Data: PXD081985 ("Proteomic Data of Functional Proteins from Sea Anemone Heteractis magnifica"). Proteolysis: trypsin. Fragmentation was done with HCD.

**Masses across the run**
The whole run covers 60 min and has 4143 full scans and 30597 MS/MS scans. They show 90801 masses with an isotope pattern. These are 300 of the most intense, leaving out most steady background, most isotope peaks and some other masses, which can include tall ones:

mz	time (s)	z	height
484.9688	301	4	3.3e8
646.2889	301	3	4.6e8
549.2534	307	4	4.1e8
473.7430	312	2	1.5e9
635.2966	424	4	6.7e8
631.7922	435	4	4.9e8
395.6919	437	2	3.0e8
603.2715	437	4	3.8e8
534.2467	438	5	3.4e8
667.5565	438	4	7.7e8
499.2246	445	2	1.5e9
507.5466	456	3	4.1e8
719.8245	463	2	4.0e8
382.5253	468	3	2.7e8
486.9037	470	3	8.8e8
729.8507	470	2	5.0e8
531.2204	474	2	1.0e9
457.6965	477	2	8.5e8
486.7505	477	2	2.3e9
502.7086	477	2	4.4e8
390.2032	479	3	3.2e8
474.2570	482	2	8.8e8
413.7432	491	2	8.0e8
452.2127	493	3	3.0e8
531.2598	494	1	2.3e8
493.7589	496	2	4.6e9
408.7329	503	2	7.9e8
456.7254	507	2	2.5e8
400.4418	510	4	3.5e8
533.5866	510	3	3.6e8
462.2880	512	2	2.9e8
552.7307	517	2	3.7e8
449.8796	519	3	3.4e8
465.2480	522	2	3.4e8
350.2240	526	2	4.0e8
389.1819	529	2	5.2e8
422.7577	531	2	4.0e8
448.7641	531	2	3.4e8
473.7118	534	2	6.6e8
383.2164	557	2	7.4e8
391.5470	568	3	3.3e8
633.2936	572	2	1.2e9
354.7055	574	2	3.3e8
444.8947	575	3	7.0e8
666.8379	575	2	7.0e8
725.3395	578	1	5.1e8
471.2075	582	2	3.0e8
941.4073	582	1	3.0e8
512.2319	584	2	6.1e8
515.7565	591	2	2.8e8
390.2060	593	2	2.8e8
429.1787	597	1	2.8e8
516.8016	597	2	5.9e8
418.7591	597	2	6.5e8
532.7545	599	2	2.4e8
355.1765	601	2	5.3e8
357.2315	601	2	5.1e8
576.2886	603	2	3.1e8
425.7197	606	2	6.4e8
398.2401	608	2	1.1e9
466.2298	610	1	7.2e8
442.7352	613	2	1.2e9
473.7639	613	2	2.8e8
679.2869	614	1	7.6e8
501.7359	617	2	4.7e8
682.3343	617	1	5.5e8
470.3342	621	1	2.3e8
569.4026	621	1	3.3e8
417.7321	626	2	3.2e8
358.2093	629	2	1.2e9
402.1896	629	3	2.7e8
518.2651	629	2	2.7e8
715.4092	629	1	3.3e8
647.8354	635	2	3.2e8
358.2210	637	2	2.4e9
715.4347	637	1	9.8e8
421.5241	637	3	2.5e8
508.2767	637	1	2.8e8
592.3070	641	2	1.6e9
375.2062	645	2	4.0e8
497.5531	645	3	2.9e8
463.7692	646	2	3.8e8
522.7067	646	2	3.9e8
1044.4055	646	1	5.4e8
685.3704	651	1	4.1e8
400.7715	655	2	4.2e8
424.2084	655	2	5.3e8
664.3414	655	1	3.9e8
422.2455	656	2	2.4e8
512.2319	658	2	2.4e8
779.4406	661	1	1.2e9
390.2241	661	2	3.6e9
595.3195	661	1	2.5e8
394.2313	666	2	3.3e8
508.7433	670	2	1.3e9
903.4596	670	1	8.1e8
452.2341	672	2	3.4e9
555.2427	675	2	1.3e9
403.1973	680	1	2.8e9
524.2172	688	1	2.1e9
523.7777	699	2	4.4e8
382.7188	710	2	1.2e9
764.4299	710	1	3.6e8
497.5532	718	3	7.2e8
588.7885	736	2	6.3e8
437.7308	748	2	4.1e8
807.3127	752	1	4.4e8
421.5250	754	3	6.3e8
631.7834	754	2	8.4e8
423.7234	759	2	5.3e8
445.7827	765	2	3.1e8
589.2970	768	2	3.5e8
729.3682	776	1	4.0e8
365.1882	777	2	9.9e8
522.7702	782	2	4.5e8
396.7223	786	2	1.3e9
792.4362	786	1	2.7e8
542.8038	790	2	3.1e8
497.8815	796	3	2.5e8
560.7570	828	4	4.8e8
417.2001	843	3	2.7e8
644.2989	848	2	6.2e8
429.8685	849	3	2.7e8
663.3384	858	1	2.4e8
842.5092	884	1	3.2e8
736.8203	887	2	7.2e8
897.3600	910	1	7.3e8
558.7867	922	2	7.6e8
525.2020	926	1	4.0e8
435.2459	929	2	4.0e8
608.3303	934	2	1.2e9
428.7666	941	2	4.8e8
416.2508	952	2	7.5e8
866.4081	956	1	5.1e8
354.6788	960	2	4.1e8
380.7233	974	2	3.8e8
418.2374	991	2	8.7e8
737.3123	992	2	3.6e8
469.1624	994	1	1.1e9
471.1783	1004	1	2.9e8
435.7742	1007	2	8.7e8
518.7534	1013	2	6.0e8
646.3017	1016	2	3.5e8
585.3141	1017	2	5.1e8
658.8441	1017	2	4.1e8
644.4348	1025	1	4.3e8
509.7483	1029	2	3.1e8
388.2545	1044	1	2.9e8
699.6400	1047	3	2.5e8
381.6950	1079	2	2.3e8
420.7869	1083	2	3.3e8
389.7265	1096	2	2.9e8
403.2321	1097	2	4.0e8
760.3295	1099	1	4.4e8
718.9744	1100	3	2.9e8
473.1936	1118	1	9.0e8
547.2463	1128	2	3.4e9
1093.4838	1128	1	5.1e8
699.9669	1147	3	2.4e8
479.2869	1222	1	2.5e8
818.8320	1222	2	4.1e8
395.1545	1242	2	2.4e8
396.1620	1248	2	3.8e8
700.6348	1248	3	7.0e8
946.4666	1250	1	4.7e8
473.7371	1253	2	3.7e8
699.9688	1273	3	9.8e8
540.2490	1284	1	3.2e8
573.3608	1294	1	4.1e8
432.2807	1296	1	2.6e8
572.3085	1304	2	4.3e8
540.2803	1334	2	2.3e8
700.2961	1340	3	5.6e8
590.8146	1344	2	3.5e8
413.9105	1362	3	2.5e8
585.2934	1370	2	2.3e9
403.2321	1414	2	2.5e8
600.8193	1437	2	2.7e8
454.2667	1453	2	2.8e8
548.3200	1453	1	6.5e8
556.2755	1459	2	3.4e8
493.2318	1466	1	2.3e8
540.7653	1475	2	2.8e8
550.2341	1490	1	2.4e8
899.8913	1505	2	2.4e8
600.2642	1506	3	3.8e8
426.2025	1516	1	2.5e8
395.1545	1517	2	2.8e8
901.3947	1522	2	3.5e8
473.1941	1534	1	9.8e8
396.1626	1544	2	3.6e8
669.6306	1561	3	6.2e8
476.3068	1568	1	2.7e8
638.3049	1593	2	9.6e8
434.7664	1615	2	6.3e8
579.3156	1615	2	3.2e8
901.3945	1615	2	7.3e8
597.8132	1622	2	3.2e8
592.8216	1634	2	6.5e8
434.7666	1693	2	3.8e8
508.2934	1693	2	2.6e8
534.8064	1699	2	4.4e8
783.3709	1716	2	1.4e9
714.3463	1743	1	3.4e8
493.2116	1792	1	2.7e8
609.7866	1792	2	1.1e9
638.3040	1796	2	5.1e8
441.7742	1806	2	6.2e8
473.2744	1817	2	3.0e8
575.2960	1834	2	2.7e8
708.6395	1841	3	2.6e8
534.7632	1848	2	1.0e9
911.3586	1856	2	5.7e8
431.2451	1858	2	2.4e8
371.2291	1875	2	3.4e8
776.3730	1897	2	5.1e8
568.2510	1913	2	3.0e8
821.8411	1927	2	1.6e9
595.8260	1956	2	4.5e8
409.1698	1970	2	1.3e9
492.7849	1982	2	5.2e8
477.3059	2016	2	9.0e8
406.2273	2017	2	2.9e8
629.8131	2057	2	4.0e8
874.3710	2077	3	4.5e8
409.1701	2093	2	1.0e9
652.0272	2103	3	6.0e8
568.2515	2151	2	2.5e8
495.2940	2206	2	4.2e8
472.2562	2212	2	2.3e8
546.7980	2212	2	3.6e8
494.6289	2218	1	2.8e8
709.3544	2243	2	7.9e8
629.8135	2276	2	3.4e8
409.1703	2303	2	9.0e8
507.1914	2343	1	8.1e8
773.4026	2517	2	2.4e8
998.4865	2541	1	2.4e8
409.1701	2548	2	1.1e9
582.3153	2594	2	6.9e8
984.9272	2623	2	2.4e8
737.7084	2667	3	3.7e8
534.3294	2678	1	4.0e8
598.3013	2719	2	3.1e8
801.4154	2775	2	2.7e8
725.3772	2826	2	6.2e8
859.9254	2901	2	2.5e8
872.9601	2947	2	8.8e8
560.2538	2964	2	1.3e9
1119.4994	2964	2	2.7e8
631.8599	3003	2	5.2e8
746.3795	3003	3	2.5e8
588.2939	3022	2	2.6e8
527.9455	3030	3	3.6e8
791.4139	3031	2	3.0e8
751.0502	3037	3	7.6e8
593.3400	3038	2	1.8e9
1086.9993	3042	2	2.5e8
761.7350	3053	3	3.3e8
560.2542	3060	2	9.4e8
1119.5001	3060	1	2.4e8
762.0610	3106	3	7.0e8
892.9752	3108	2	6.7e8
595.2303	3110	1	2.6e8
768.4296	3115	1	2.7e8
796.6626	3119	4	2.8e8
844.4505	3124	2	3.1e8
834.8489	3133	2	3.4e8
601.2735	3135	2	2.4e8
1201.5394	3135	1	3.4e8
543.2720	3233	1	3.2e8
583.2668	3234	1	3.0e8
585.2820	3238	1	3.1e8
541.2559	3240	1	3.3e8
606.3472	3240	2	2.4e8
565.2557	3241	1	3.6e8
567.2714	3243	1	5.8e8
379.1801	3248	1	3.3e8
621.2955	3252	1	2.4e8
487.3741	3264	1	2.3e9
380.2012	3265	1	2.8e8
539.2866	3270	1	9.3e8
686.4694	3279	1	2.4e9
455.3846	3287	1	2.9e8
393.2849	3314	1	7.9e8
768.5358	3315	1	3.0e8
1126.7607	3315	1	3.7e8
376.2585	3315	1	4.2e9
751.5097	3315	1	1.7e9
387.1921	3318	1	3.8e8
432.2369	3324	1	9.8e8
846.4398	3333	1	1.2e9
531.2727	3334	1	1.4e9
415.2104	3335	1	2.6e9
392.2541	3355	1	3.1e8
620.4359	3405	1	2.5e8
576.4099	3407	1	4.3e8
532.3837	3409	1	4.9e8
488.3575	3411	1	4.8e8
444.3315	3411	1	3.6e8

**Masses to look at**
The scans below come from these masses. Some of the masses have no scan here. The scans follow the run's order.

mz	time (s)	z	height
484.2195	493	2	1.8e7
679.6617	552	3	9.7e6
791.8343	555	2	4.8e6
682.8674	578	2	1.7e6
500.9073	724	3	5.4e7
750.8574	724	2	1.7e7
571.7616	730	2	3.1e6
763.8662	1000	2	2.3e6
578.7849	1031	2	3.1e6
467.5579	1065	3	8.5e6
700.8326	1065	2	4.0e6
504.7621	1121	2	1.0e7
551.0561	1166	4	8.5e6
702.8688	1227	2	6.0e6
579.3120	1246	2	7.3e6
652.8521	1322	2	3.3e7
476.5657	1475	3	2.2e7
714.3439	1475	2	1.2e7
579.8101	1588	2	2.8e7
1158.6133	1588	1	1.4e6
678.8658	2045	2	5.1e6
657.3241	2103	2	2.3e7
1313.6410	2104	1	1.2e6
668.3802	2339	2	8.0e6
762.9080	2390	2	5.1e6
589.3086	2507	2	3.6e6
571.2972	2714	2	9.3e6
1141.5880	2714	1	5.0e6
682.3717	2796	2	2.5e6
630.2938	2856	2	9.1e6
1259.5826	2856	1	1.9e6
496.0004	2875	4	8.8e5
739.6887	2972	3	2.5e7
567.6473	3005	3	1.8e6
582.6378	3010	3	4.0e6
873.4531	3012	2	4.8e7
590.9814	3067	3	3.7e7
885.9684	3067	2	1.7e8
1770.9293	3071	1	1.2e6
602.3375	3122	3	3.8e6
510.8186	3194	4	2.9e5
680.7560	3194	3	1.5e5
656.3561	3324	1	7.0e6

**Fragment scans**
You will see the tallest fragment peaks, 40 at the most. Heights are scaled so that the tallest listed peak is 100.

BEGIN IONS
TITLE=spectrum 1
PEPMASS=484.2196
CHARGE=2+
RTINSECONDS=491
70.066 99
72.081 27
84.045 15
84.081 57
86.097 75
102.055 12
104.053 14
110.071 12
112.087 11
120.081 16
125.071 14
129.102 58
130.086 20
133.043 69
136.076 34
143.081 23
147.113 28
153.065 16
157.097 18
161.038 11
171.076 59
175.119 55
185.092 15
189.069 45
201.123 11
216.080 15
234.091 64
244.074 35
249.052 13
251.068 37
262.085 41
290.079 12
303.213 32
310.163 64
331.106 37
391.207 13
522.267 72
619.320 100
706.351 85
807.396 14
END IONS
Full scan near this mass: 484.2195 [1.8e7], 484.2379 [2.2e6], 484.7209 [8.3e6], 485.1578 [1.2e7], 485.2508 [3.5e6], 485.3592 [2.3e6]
Plausible peptides: {"C(+57.02)TSPPYSR": "confident, 98%"}
Interpreted peaks: y1 175.119; y4 522.267; y5 619.320; y5(2+) 310.163; y6 706.351; y7 807.396; b2 262.085; b2-H2O 244.074; b3-H2O 331.106; a1 133.043; a2 234.091; internal-SP-CO 157.097; internal-SP 185.092; immonium P 70.066; immonium R-NH3 112.087; immonium Y 136.076

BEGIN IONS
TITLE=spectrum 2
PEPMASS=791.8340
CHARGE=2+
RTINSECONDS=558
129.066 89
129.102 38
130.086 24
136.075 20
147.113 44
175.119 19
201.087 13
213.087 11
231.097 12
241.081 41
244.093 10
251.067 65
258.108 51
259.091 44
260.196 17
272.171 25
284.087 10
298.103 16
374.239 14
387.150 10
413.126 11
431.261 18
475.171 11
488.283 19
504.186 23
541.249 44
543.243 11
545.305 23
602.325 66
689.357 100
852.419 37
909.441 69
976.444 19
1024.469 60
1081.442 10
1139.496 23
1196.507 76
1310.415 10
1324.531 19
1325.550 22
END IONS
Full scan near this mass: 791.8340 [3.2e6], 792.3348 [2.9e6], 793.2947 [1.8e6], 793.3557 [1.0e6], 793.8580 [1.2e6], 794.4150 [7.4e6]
Plausible peptides: {"GAEEGDN(+0.98)GYSGGGGGGLK": "confident, 99%"}
Interpreted peaks: y1 147.113; y2 260.196; y4 374.239; y5 431.261; y6 488.283; y7 545.305; y8 602.325; y9 689.357; y10 852.419; y11 909.441; y12 1024.469; y13 1139.496; y14 1196.507; y15 1325.550; b2 129.066; b3 258.108; b4 387.150; y1-H2O 129.102; y1-NH3 130.086; internal-AE 201.087; internal-EE-CO 231.097; internal-EE-H2O 241.081; internal-EE 259.091; immonium Y 136.075

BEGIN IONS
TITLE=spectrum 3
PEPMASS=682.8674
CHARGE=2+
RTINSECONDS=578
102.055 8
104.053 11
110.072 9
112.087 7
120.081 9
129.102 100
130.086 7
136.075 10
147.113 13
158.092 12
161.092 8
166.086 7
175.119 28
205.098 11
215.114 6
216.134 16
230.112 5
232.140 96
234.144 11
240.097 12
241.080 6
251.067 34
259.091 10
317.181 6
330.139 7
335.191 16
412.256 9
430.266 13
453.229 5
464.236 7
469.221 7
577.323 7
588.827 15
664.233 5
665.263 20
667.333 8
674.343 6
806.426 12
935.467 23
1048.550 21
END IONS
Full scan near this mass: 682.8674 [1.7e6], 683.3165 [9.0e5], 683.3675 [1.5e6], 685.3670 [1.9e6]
Plausible peptides: {"TSKLETQLETSK": "confident, 99%"}
Interpreted peaks: y1 147.113; y2 234.144; y3 335.191; y4 464.236; y5 577.323; y7 806.426; y8 935.467; y9 1048.550; y10(2+) 588.827; b3 317.181; b4 430.266; y1-H2O 129.102; y1-NH3 130.086; y2-H2O 216.134; b4-H2O 412.256; a2 161.092; immonium E 102.055

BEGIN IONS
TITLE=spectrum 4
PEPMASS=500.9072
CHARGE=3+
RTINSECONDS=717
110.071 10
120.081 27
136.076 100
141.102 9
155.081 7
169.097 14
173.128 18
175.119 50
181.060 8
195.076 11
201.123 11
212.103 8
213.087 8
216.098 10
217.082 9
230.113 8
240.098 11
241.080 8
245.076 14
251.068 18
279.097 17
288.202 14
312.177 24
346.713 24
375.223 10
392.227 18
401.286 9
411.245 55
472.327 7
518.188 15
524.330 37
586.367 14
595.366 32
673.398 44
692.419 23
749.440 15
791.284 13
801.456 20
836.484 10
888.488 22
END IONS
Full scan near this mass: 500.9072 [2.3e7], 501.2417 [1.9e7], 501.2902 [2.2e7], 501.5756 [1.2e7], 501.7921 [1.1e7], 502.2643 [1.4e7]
Plausible peptides: {"QEYDESGPAIVHR": "confident, 99%"}
Interpreted peaks: y1 175.119; y2 312.177; y3 411.245; y4 524.330; y5 595.366; y6 692.419; y6(2+) 346.713; y7 749.440; y7(2+) 375.223; b2-H2O 240.098; b2-NH3 241.080; b4-H2O 518.188; b7-H2O 791.284; a2 230.113; internal-PA-CO 141.102; internal-GP 155.081; internal-PA 169.097; internal-ES 217.082; internal-DE 245.076; internal-YD 279.097; immonium H 110.071; immonium Y 136.076

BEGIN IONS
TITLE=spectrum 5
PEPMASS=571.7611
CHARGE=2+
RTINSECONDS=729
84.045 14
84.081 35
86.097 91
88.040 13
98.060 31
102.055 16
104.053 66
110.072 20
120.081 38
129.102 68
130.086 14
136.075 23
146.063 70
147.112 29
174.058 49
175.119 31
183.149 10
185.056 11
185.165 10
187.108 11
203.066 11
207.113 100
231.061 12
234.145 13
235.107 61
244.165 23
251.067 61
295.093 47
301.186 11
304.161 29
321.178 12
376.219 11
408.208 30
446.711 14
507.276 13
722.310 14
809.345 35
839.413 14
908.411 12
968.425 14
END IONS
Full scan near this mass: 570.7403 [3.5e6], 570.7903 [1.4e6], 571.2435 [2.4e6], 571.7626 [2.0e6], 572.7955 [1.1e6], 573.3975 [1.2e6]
Plausible peptides: {"SFVSGACDASAK": "probable, 90%"}
Interpreted peaks: y1 147.112; y4 376.219; y8 722.310; y9 809.345; y10 908.411; b2 235.107; y1-H2O 129.102; y1-NH3 130.086; a2 207.113; immonium K-NH3 84.081; immonium D 88.040; immonium F 120.081

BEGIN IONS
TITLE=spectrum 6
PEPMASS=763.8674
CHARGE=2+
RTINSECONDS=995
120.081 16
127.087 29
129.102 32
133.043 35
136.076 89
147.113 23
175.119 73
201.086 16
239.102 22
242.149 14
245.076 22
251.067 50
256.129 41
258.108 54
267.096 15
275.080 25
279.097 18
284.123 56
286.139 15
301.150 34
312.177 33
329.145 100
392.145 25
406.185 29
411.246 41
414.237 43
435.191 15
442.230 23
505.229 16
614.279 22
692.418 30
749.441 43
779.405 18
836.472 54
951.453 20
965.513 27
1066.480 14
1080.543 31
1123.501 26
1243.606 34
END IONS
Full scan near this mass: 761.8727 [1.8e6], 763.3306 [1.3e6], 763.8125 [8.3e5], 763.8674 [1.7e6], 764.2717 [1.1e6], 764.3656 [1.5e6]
Relative to scan 4, this peptide measures about 26.02 Da heavier. Shared peaks include scan 4's y1, y2, y3, y6 and y7.
Plausible peptides: {"(+26.02)-QEYDESGPAIVHR": "likely, 80%"}
Interpreted peaks: y1 175.119; y2 312.177; y3 411.246; y6 692.418; y7 749.441; y8 836.472; y9 965.513; y10 1080.543; y11 1243.606; b2 284.123; b2-NH3 267.096; a1 127.087; a2 256.129; internal-DE 245.076; internal-YD 279.097; immonium Y 136.076

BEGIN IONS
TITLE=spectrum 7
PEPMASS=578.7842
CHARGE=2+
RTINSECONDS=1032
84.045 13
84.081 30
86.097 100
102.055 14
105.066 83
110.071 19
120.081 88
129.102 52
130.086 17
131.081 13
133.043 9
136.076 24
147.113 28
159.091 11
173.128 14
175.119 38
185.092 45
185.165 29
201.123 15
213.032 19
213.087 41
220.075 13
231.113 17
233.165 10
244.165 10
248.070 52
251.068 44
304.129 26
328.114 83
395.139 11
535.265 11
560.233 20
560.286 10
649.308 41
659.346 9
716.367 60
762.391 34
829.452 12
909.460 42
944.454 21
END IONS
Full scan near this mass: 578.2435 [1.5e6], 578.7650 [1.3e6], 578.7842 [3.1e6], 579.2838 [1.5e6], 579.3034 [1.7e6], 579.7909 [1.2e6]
Plausible peptides: {"(+26.02)-DADIGVAEANR": "likely, 80%"}
Interpreted peaks: y1 175.119; y6 659.346; y7 716.367; y8 829.452; b2 213.087; b3 328.114; a2 185.092; immonium E-H2O 84.045; immonium L/I 86.097; immonium E 102.055

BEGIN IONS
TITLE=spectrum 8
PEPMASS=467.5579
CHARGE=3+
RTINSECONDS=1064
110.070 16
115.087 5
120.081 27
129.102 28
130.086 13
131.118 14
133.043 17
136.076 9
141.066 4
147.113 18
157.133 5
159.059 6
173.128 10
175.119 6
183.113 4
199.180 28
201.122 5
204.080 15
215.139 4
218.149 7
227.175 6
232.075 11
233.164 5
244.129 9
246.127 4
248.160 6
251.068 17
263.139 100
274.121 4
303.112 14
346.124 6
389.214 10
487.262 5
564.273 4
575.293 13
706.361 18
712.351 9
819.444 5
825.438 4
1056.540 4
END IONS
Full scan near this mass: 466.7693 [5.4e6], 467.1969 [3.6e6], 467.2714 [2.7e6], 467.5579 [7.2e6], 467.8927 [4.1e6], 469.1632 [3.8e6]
Plausible peptides: {"IC(+57.02)AAC(+57.02)LHWGNAK": "confident, 99%"}
Interpreted peaks: y1 147.113; y2 218.149; y4 389.214; y5 575.293; y6 712.351; y7 825.438; y10(2+) 564.273; b2 274.121; y1-H2O 129.102; y1-NH3 130.086; y2-NH3 201.122; a2 246.127; internal-C(+57.02)AA 303.112; immonium H 110.070; immonium C(cam) 133.043

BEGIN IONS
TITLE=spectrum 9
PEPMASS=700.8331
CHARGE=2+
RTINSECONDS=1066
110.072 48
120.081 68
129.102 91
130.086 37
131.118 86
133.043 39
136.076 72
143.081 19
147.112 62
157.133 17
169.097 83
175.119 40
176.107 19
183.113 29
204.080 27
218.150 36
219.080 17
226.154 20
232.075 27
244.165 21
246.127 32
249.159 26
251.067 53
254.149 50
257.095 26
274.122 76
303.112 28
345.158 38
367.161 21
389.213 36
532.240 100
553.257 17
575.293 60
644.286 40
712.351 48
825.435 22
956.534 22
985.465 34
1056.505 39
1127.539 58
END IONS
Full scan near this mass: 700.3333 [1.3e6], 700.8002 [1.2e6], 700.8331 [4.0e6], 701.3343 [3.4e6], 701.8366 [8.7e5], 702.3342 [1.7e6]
The same neutral mass as scan 8, in a different charge state and at about the same time. The peaks in common include that scan's b2, y1, y2, y4, y5, y6 and y7.
Plausible peptides: {"IC(+57.02)AAC(+57.02)LHWGNAK": "confident, 99%"}
Interpreted peaks: y1 147.112; y2 218.150; y4 389.213; y5 575.293; y6 712.351; y7 825.435; y8 985.465; y9 1056.505; y10 1127.539; y11(2+) 644.286; b2 274.122; b3 345.158; y1-H2O 129.102; y1-NH3 130.086; a2 246.127; internal-C(+57.02)AA 303.112; immonium H 110.072; immonium C(cam) 133.043

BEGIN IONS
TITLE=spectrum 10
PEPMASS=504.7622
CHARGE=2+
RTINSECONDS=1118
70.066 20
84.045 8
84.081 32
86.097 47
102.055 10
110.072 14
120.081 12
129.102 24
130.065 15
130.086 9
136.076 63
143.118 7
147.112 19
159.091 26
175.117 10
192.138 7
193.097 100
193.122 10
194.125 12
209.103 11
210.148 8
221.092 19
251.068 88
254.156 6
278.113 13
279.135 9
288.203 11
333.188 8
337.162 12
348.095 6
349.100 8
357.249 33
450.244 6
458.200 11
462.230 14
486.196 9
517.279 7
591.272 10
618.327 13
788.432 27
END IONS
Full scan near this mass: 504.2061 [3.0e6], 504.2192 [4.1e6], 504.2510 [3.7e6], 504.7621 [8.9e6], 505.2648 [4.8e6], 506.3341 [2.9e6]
Plausible peptides: {"GYGLTC(+57.02)PIK": "confident, 99%"}
Interpreted peaks: y1 147.112; y3 357.249; y4 517.279; y5 618.327; y7 788.432; b2 221.092; b3 278.113; y1-H2O 129.102; y1-NH3 130.086; a2 193.097; immonium P 70.066; immonium K-NH3 84.081; immonium L/I 86.097; immonium Y 136.076

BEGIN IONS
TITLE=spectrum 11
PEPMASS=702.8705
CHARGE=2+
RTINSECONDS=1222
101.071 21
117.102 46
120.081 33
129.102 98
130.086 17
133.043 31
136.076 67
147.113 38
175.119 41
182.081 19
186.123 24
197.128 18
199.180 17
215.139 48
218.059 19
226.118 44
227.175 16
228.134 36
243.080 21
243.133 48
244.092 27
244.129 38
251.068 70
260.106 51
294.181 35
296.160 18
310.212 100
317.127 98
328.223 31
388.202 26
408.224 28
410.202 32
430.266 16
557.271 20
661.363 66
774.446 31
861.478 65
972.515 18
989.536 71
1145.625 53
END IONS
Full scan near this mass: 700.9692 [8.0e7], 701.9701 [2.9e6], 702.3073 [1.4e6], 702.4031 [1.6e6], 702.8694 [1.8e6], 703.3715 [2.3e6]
Plausible peptides: {"VC(+57.02)GVQSLGGTGTLR": "confident, 99%"}
Interpreted peaks: y1 175.119; y7 661.363; y8 774.446; y9 861.478; y10 989.536; y12 1145.625; b2 260.106; b3 317.127; y10-NH3 972.515; internal-LGG 228.134; immonium Q 101.071; immonium C(cam) 133.043

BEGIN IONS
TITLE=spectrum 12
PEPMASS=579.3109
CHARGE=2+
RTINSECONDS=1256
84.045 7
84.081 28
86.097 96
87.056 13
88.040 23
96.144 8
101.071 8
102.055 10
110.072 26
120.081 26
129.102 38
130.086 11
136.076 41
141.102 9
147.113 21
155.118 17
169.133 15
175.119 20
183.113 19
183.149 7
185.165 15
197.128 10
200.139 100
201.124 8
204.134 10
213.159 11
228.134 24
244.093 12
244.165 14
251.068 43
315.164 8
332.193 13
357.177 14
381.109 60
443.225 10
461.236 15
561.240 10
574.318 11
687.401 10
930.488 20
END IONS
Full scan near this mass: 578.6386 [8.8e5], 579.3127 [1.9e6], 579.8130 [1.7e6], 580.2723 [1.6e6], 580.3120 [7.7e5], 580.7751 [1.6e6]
Plausible peptides: {"NINELIEQGK": "confident, 99%"}
Interpreted peaks: y1 147.113; y2 204.134; y3 332.193; y4 461.236; y5 574.318; y6 687.401; y8 930.488; b2 228.134; y1-H2O 129.102; y1-NH3 130.086; y3-NH3 315.164; y4-H2O 443.225; a1 87.056; a2 200.139; internal-NE 244.093; internal-INE 357.177; immonium E-H2O 84.045; immonium K-NH3 84.081; immonium L/I 86.097; immonium Q 101.071; immonium E 102.055

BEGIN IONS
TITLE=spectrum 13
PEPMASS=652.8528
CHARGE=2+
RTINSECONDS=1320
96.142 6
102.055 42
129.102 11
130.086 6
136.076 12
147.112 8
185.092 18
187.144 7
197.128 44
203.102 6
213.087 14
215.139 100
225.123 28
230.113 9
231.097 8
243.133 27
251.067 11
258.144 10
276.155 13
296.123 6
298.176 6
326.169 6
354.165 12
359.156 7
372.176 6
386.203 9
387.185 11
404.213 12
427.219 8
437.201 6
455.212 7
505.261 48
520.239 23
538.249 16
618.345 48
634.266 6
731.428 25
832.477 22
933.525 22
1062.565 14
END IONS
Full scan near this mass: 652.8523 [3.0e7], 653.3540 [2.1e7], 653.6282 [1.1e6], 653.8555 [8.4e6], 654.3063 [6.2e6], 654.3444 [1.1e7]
Plausible peptides: {"ELETTIITQEK": "confident, 99%"}
Interpreted peaks: y1 147.112; y2 276.155; y3 404.213; y4 505.261; y5 618.345; y6 731.428; y7 832.477; y8 933.525; y9 1062.565; b2 243.133; b3 372.176; y1-H2O 129.102; y1-NH3 130.086; y2-H2O 258.144; y3-H2O 386.203; y3-NH3 387.185; b2-H2O 225.123; b3-H2O 354.165; b4-H2O 455.212; a1 102.055; a2 215.139; internal-TT-H2O 185.092; internal-TT 203.102; internal-ET-H2O 213.087; internal-TQ 230.113; internal-ET 231.097; internal-TQE 359.156

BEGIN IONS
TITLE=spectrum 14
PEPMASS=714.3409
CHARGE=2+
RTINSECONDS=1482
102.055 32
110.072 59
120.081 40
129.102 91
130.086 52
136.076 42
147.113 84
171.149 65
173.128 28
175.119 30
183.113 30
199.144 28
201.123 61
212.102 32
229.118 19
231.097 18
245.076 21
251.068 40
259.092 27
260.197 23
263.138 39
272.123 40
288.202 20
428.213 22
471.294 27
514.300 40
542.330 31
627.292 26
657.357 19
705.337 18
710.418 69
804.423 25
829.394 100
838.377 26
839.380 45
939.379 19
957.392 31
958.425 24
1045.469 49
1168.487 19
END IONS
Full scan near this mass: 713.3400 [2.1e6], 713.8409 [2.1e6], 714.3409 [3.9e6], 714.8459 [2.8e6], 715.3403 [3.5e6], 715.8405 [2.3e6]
Plausible peptides: {"EELDHFDAPNIK": "confident, 99%"}
Interpreted peaks: y1 147.113; y2 260.197; y4 471.294; y5 542.330; y6 657.357; y7 804.423; b2 259.092; b8 957.392; b10 1168.487; y1-H2O 129.102; y1-NH3 130.086; b8-H2O 939.379; a1 102.055; a2 231.097; precursor-H2O(2+) 705.337; immonium H 110.072; immonium F 120.081

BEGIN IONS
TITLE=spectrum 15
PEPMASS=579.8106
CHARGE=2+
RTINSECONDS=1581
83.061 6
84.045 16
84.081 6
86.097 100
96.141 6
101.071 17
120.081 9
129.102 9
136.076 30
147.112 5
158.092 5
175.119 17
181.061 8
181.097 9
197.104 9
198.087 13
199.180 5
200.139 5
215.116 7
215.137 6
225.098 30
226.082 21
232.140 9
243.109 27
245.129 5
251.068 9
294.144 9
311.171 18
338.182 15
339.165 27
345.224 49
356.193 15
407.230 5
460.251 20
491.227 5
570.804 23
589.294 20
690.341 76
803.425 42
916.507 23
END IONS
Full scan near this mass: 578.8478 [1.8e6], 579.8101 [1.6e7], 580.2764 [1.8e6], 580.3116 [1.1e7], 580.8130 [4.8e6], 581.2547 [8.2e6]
Plausible peptides: {"QNLLTEDLGR": "confident, 99%"}
Interpreted peaks: y1 175.119; y2 232.140; y3 345.224; y4 460.251; y5 589.294; y6 690.341; y7 803.425; y8 916.507; b2 243.109; b3 356.193; y1-NH3 158.092; b2-H2O 225.098; b2-NH3 226.082; b3-H2O 338.182; b3-NH3 339.165; a1 101.071; a2 215.116; precursor-H2O(2+) 570.804; internal-LT 215.137; immonium E-H2O 84.045; immonium L/I 86.097

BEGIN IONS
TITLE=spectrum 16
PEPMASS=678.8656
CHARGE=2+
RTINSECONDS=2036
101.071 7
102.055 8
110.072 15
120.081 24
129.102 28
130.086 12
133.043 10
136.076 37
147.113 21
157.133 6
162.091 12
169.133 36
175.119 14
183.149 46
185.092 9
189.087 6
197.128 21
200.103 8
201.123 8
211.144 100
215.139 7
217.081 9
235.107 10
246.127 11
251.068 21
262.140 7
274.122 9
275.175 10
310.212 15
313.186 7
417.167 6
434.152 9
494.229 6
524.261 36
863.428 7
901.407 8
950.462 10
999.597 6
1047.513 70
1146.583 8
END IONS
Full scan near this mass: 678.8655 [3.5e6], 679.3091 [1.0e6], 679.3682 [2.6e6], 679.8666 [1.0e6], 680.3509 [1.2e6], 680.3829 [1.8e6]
Plausible peptides: {"LPVPSLQQTMDK": "confident, 99%"}
Interpreted peaks: y1 147.113; y2 262.140; y4 494.229; y7 863.428; y8 950.462; y9 1047.513; y9(2+) 524.261; y10 1146.583; b2 211.144; b3 310.212; y1-H2O 129.102; y1-NH3 130.086; a2 183.149; internal-PV-CO 169.133; internal-PS 185.092; internal-PV 197.128; internal-SL 201.123; immonium Q 101.071

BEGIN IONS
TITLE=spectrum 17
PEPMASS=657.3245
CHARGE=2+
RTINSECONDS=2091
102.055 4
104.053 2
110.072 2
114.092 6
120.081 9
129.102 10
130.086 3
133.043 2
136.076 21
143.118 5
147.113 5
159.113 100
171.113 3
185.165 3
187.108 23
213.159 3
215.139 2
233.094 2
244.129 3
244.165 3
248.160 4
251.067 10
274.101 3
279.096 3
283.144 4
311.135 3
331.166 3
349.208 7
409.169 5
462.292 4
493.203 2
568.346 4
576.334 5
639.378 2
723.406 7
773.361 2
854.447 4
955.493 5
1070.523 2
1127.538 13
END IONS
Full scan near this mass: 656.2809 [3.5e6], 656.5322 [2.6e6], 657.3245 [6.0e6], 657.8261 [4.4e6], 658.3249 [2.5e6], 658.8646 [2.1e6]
Plausible peptides: {"SVGDTMFNLTTK": "confident, 99%"}
Interpreted peaks: y1 147.113; y2 248.160; y3 349.208; y4 462.292; y5 576.334; y6 723.406; y7 854.447; y8 955.493; y9 1070.523; y10 1127.538; b2 187.108; b3 244.129; y1-H2O 129.102; y1-NH3 130.086; a2 159.113; internal-LT 215.139; internal-TM 233.094; internal-GDT 274.101; immonium M 104.053; immonium F 120.081

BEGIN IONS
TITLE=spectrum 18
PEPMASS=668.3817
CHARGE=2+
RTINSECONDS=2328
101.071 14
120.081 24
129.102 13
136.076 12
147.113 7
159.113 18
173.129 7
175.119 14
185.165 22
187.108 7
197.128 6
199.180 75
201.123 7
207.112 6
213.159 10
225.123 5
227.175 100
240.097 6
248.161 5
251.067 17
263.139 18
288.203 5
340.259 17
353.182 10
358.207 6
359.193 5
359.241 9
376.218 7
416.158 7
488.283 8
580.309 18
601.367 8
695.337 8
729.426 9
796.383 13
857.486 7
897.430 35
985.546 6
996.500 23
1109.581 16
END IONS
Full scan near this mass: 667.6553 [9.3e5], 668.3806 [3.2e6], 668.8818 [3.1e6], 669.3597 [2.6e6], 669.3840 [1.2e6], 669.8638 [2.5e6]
Plausible peptides: {"ILIVTTDGFQTK": "confident, 99%"}
Interpreted peaks: y1 147.113; y2 248.161; y3 376.218; y5 580.309; y6 695.337; y7 796.383; y8 897.430; y9 996.500; y10 1109.581; b2 227.175; b3 340.259; y1-H2O 129.102; y3-H2O 358.207; y3-NH3 359.193; a2 199.180; internal-VT-CO 173.129; internal-IV-CO 185.165; internal-VT 201.123; internal-IV 213.159; immonium Q 101.071; immonium F 120.081

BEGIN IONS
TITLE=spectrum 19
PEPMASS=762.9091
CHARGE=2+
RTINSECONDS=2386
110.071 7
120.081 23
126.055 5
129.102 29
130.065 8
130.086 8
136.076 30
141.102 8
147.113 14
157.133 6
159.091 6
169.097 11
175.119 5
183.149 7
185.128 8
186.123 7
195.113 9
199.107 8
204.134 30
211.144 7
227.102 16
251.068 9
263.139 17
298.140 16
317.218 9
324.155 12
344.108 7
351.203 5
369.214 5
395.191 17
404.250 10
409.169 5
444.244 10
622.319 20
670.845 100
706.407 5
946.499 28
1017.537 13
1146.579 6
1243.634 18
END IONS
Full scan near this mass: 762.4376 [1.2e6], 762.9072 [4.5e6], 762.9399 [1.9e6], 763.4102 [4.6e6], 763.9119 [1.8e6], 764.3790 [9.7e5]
Plausible peptides: {"IAPPEAPTTGWSLGK": "confident, 99%"}
Interpreted peaks: y1 147.113; y2 204.134; y3 317.218; y4 404.250; y9 946.499; y10 1017.537; y11 1146.579; y12 1243.634; y12(2+) 622.319; y13(2+) 670.845; b2 185.128; y1-H2O 129.102; y1-NH3 130.086; y2-H2O 186.123; a2 157.133; internal-AP-CO 141.102; internal-AP 169.097; internal-PP 195.113; internal-PT 199.107; internal-PE 227.102; internal-PEA 298.140; internal-PPE 324.155; internal-APPE 395.191; immonium W 159.091

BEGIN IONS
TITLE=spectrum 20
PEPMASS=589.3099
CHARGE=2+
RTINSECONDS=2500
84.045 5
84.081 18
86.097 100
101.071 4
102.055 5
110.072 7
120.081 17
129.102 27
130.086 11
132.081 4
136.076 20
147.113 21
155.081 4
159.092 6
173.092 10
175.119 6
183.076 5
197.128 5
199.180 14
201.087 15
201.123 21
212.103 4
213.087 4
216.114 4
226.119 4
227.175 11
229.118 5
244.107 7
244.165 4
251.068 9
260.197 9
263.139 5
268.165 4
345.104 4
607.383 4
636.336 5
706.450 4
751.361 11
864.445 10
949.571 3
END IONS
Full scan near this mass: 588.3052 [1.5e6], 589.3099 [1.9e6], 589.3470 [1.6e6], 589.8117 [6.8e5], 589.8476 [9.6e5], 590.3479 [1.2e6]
Plausible peptides: {"EAILDNDFLK": "confident, 99%"}
Interpreted peaks: y1 147.113; y2 260.197; y5 636.336; y6 751.361; y7 864.445; b2 201.087; y1-H2O 129.102; y1-NH3 130.086; b2-H2O 183.076; a1 102.055; a2 173.092; internal-IL-CO 199.180; internal-LD-CO 201.123; internal-IL 227.175; internal-LD 229.118; internal-DND 345.104; immonium E-H2O 84.045; immonium K-NH3 84.081; immonium L/I 86.097; immonium F 120.081

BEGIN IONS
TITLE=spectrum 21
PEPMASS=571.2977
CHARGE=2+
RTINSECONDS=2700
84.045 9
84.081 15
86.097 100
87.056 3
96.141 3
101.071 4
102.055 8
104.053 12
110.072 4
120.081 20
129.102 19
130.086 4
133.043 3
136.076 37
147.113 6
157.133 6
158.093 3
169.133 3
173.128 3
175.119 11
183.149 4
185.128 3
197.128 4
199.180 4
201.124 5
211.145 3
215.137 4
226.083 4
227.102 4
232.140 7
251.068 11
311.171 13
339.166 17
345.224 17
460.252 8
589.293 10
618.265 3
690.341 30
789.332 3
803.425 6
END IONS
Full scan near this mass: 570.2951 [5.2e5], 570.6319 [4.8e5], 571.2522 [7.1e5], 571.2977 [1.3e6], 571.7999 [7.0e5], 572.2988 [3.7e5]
Compared with scan 15, the neutral mass is about 17.03 Da lighter. The peaks in common include scan 15's y1, y2, y3, y4, y5, y6 and y7. Moved by the same mass: scan 15's b2 to 226.083, b3 to 339.166.
Plausible peptides: {"(-17.03)-QNLLTEDLGR": "confident, 99%"}
Interpreted peaks: y1 175.119; y2 232.140; y3 345.224; y4 460.252; y5 589.293; y6 690.341; y7 803.425; b2 226.083; b3 339.166; y1-NH3 158.093; a1 84.045; a3 311.171; internal-LT-H2O 197.128; internal-LT 215.137; immonium L/I 86.097; immonium N 87.056; immonium Q 101.071; immonium E 102.055

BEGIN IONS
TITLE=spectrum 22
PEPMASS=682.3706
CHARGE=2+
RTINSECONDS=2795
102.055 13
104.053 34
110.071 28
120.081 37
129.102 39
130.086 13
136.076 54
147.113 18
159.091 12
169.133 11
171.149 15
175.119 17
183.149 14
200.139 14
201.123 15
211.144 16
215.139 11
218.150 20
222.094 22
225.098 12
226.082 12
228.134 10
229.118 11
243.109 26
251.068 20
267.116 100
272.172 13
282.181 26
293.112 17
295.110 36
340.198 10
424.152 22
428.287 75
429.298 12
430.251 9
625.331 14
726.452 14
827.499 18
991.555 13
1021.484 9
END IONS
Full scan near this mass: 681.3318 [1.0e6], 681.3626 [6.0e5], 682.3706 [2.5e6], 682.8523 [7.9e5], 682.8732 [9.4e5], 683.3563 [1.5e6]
Plausible peptides: {"MYELTANIPLAK": "probable, 95%"}
Interpreted peaks: y1 147.113; y2 218.150; y4 428.287; y7 726.452; y8 827.499; b2 295.110; b3 424.152; y1-H2O 129.102; y1-NH3 130.086; y2-H2O 200.139; y2-NH3 201.123; a2 267.116; internal-IP-CO 183.149; internal-IP 211.144; internal-LT 215.139; internal-NI 228.134; internal-PLA 282.181; internal-YE 293.112; immonium E 102.055; immonium M 104.053; immonium Y 136.076

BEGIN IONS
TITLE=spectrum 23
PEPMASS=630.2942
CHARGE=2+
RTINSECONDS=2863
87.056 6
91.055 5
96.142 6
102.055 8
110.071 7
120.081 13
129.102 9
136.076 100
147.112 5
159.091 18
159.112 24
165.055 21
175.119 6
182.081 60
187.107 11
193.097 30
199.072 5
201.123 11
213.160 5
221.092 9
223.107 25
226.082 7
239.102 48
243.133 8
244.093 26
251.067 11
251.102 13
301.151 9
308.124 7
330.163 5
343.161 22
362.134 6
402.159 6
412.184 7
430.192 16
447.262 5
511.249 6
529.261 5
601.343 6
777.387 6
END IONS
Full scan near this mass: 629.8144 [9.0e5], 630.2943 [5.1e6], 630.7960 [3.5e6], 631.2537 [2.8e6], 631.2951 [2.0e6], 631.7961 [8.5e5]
Plausible peptides: {"SVNEVIESYGY": "confident, 99%"}
Interpreted peaks: y1 182.081; y2 239.102; b2 187.107; b3 301.151; b4 430.192; b5 529.261; y2-H2O 221.092; b4-H2O 412.184; b5-H2O 511.249; a2 159.112; internal-VI 213.160; internal-SY-CO 223.107; internal-NE-H2O 226.082; internal-IE 243.133; internal-NE 244.093; internal-SY 251.102; internal-SYG 308.124; internal-IES 330.163; internal-VNE 343.161; immonium N 87.056; immonium E 102.055; immonium Y 136.076

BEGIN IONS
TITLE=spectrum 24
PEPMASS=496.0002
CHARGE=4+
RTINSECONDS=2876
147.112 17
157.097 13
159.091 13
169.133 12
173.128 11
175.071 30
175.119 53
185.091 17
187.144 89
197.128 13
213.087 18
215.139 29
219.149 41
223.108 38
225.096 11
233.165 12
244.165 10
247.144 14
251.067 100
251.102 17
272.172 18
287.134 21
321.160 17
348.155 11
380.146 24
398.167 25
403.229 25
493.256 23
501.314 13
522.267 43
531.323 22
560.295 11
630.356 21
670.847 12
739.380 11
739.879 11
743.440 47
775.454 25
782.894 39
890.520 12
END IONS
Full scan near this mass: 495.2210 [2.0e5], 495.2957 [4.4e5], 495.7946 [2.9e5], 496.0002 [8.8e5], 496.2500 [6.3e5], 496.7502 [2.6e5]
Plausible peptides: {"DSTISHVRD(+14.02)YFDKLDR": "unlikely, 15%", "DSTISHVRDYFD(+14.02)KLDR": "unlikely, 15%", "DSTISHVR(+14.02)DYFDKLDR": "unlikely, 10%"}
The peaks do not settle the modification site.
Interpreted peaks under the best match: y1 175.119; y3 403.229; y4 531.323; y10(2+) 670.847; y11(2+) 739.380; y11(3+) 493.256; y12(2+) 782.894; y12(3+) 522.267; a2 175.071; y11(2+)+i 739.879

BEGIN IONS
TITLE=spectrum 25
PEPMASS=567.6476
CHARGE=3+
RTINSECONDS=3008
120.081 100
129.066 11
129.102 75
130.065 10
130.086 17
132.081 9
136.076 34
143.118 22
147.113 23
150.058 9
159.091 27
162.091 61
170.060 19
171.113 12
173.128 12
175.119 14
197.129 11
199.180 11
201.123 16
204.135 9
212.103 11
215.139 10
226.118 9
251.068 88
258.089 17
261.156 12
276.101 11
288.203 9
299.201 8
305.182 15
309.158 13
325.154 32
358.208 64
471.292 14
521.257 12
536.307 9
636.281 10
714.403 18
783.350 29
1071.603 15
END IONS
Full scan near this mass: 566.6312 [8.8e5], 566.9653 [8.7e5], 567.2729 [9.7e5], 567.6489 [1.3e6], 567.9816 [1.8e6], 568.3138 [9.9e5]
Plausible peptides: {"AGLGSMLTEELKIPNK": "probable, 90%"}
Interpreted peaks: y1 147.113; y2 261.156; y3 358.208; y4 471.292; y9 1071.603; y9(2+) 536.307; b2 129.066; y1-H2O 129.102; y1-NH3 130.086

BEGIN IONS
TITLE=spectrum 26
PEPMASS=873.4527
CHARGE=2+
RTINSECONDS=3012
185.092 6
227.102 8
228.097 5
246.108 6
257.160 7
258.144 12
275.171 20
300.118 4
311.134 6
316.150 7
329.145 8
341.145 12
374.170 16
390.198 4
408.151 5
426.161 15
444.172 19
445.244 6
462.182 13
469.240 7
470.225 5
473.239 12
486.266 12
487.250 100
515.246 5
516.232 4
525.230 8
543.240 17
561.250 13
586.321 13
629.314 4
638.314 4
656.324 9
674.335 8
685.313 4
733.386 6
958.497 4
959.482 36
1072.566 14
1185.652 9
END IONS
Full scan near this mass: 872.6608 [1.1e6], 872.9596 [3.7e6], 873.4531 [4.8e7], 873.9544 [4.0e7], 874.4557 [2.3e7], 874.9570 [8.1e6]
Plausible peptides: {"SGTTDVILPEFVPN(+0.98)QK": "confident, 99%"}
Interpreted peaks: y2 275.171; y3 390.198; y4 487.250; y5 586.321; y6 733.386; y8 959.482; y9 1072.566; y10 1185.652; b3 246.108; b5 462.182; b6 561.250; b7 674.335; y2-H2O 257.160; y2-NH3 258.144; y4-H2O 469.240; y4-NH3 470.225; b3-H2O 228.097; b4-H2O 329.145; b5-H2O 444.172; b6-H2O 543.240; b7-H2O 656.324; internal-PE 227.102; internal-TDV 316.150; internal-PN(+0.98)Q 341.145; internal-PEF 374.170; internal-PEFV 473.239; internal-PEFVPN(+0.98) 685.313

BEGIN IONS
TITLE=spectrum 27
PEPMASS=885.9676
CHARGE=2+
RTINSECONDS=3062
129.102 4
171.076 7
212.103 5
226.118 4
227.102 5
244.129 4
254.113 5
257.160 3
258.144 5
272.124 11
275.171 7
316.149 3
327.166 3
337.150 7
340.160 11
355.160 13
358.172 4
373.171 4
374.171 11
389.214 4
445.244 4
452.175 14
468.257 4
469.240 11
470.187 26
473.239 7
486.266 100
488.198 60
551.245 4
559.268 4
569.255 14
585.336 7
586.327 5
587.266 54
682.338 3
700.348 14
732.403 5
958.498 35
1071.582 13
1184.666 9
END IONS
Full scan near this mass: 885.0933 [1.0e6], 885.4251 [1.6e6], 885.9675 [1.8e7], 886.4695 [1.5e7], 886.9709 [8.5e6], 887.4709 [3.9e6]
Plausible peptides: {"(+26.02)-SGTTDVILPEFVPNQK": "probable, 90%"}
Interpreted peaks: y2 275.171; y3 389.214; y4 486.266; y5 585.336; y6 732.403; y8 958.498; y9 1071.582; y10 1184.666; b2 171.076; b3 272.124; b4 373.171; b5 488.198; b6 587.266; b7 700.348; y1-H2O 129.102; y2-H2O 257.160; y2-NH3 258.144; y4-H2O 468.257; y4-NH3 469.240; b3-H2O 254.113; b4-H2O 355.160; b5-H2O 470.187; b6-H2O 569.255; b7-H2O 682.338; a3 244.129; a6 559.268; internal-PN 212.103; internal-PE 227.102; internal-TDV 316.149; internal-PNQ 340.160; internal-PEF 374.171; internal-PEFV 473.239

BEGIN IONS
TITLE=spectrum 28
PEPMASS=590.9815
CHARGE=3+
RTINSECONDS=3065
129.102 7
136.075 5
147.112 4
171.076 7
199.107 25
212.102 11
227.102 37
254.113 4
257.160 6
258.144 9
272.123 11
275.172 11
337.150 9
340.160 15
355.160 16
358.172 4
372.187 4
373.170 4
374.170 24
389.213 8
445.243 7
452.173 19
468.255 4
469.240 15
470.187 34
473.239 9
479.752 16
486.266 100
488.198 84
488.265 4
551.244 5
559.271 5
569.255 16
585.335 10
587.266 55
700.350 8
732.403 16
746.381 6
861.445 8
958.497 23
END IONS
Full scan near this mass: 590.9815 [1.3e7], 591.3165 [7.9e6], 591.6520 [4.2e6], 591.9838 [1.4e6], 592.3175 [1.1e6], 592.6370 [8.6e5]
The same neutral mass as scan 27, in a different charge state and at about the same time. Shared peaks include scan 27's b6, b7, y2, y3, y4, y5, y6 and y8.
Plausible peptides: {"(+26.02)-SGTTDVILPEFVPNQK": "probable, 90%"}
Interpreted peaks: y1 147.112; y2 275.172; y3 389.213; y4 486.266; y5 585.335; y6 732.403; y7 861.445; y8 958.497; y8(2+) 479.752; b2 171.076; b3 272.123; b4 373.170; b5 488.198; b6 587.266; b7 700.350; y1-H2O 129.102; y2-H2O 257.160; y2-NH3 258.144; y3-NH3 372.187; y4-H2O 468.255; y4-NH3 469.240; b3-H2O 254.113; b4-H2O 355.160; b5-H2O 470.187; b6-H2O 569.255; a6 559.271; internal-PE-CO 199.107; internal-PN 212.102; internal-PE 227.102; internal-PNQ 340.160; internal-PEF 374.170; internal-PEFV 473.239

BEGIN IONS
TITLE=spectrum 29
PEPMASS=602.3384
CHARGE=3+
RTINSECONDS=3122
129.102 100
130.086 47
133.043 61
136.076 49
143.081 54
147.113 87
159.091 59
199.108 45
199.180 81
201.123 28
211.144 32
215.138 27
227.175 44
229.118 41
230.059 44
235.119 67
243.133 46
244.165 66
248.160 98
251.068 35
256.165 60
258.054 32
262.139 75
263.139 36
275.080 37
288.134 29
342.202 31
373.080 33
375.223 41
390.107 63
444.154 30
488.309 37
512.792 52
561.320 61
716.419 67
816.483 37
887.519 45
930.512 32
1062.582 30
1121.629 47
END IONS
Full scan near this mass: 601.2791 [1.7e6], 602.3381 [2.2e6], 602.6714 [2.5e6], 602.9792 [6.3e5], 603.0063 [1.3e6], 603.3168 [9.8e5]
Plausible peptides: {"AALIEWPHAVGIALDTK": "confident, 99%"}
Interpreted peaks: y1 147.113; y2 248.160; y8 816.483; y9 887.519; y10(2+) 512.792; y11 1121.629; y11(2+) 561.320; b2 143.081; b3 256.165; y1-H2O 129.102; y1-NH3 130.086; immonium W 159.091

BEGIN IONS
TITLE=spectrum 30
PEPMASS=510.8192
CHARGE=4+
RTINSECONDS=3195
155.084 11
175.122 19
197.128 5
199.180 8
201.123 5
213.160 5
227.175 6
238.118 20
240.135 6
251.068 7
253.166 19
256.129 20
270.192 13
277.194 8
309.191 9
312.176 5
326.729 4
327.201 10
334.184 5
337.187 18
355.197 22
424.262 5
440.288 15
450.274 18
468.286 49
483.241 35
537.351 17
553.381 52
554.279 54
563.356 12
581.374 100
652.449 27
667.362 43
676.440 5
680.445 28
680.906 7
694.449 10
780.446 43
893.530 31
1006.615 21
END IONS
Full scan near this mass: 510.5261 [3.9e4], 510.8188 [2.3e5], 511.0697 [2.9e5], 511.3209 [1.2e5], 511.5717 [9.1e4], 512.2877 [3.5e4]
Plausible peptides: {"LRPTIVPGTVLILLAGNHR": "confident, 99%"}
Interpreted peaks: y2 312.176; y4 483.241; y5 554.279; y6 667.362; y6(2+) 334.184; y7 780.446; y8 893.530; y9 1006.615; y13(2+) 680.906; b2 270.192; b5 581.374; b6 680.445; b2-NH3 253.166; a5 553.381; a6 652.449; internal-VP 197.128; internal-LI-CO 199.180; internal-TV 201.123; internal-IV 213.160; internal-LI 227.175; internal-PGT-H2O 238.118; internal-PGT 256.129; internal-VPGT 355.197

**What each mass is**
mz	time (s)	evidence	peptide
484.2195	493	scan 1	C(+57.02)TSPPYSR
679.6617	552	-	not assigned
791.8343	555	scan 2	GAEEGDN(+0.98)GYSGGGGGGLK
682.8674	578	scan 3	TSKLETQLETSK
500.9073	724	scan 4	QEYDESGPAIVHR
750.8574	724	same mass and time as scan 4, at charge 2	QEYDESGPAIVHR
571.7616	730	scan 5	SFVSGACDASAK
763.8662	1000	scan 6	(+26.02)-QEYDESGPAIVHR (uncertain)
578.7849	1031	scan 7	(+26.02)-DADIGVAEANR (uncertain)
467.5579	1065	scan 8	IC(+57.02)AAC(+57.02)LHWGNAK
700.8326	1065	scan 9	IC(+57.02)AAC(+57.02)LHWGNAK
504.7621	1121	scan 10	GYGLTC(+57.02)PIK
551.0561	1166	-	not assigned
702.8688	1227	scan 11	VC(+57.02)GVQSLGGTGTLR
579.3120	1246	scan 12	NINELIEQGK
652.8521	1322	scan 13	ELETTIITQEK
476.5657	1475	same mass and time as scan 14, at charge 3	EELDHFDAPNIK
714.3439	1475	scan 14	EELDHFDAPNIK
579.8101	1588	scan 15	QNLLTEDLGR
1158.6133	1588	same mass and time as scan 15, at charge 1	QNLLTEDLGR
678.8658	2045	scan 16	LPVPSLQQTMDK
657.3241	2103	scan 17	SVGDTMFNLTTK
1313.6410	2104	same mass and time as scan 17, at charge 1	SVGDTMFNLTTK
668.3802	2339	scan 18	ILIVTTDGFQTK
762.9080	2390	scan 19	IAPPEAPTTGWSLGK
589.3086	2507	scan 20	EAILDNDFLK
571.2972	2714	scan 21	(-17.03)-QNLLTEDLGR
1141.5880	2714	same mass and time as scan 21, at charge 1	(-17.03)-QNLLTEDLGR
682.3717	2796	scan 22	MYELTANIPLAK
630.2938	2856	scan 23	SVNEVIESYGY
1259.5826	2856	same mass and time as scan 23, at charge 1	SVNEVIESYGY
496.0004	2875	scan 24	DSTISHVRD(+14.02)YFDKLDR (only a guess)
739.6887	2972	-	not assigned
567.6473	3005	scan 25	AGLGSMLTEELKIPNK
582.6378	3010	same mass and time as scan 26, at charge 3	SGTTDVILPEFVPN(+0.98)QK
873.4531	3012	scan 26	SGTTDVILPEFVPN(+0.98)QK
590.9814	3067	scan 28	(+26.02)-SGTTDVILPEFVPNQK
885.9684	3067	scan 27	(+26.02)-SGTTDVILPEFVPNQK
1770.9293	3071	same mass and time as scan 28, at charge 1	(+26.02)-SGTTDVILPEFVPNQK
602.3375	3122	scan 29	AALIEWPHAVGIALDTK
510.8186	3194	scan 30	LRPTIVPGTVLILLAGNHR
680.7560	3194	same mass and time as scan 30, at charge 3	LRPTIVPGTVLILLAGNHR
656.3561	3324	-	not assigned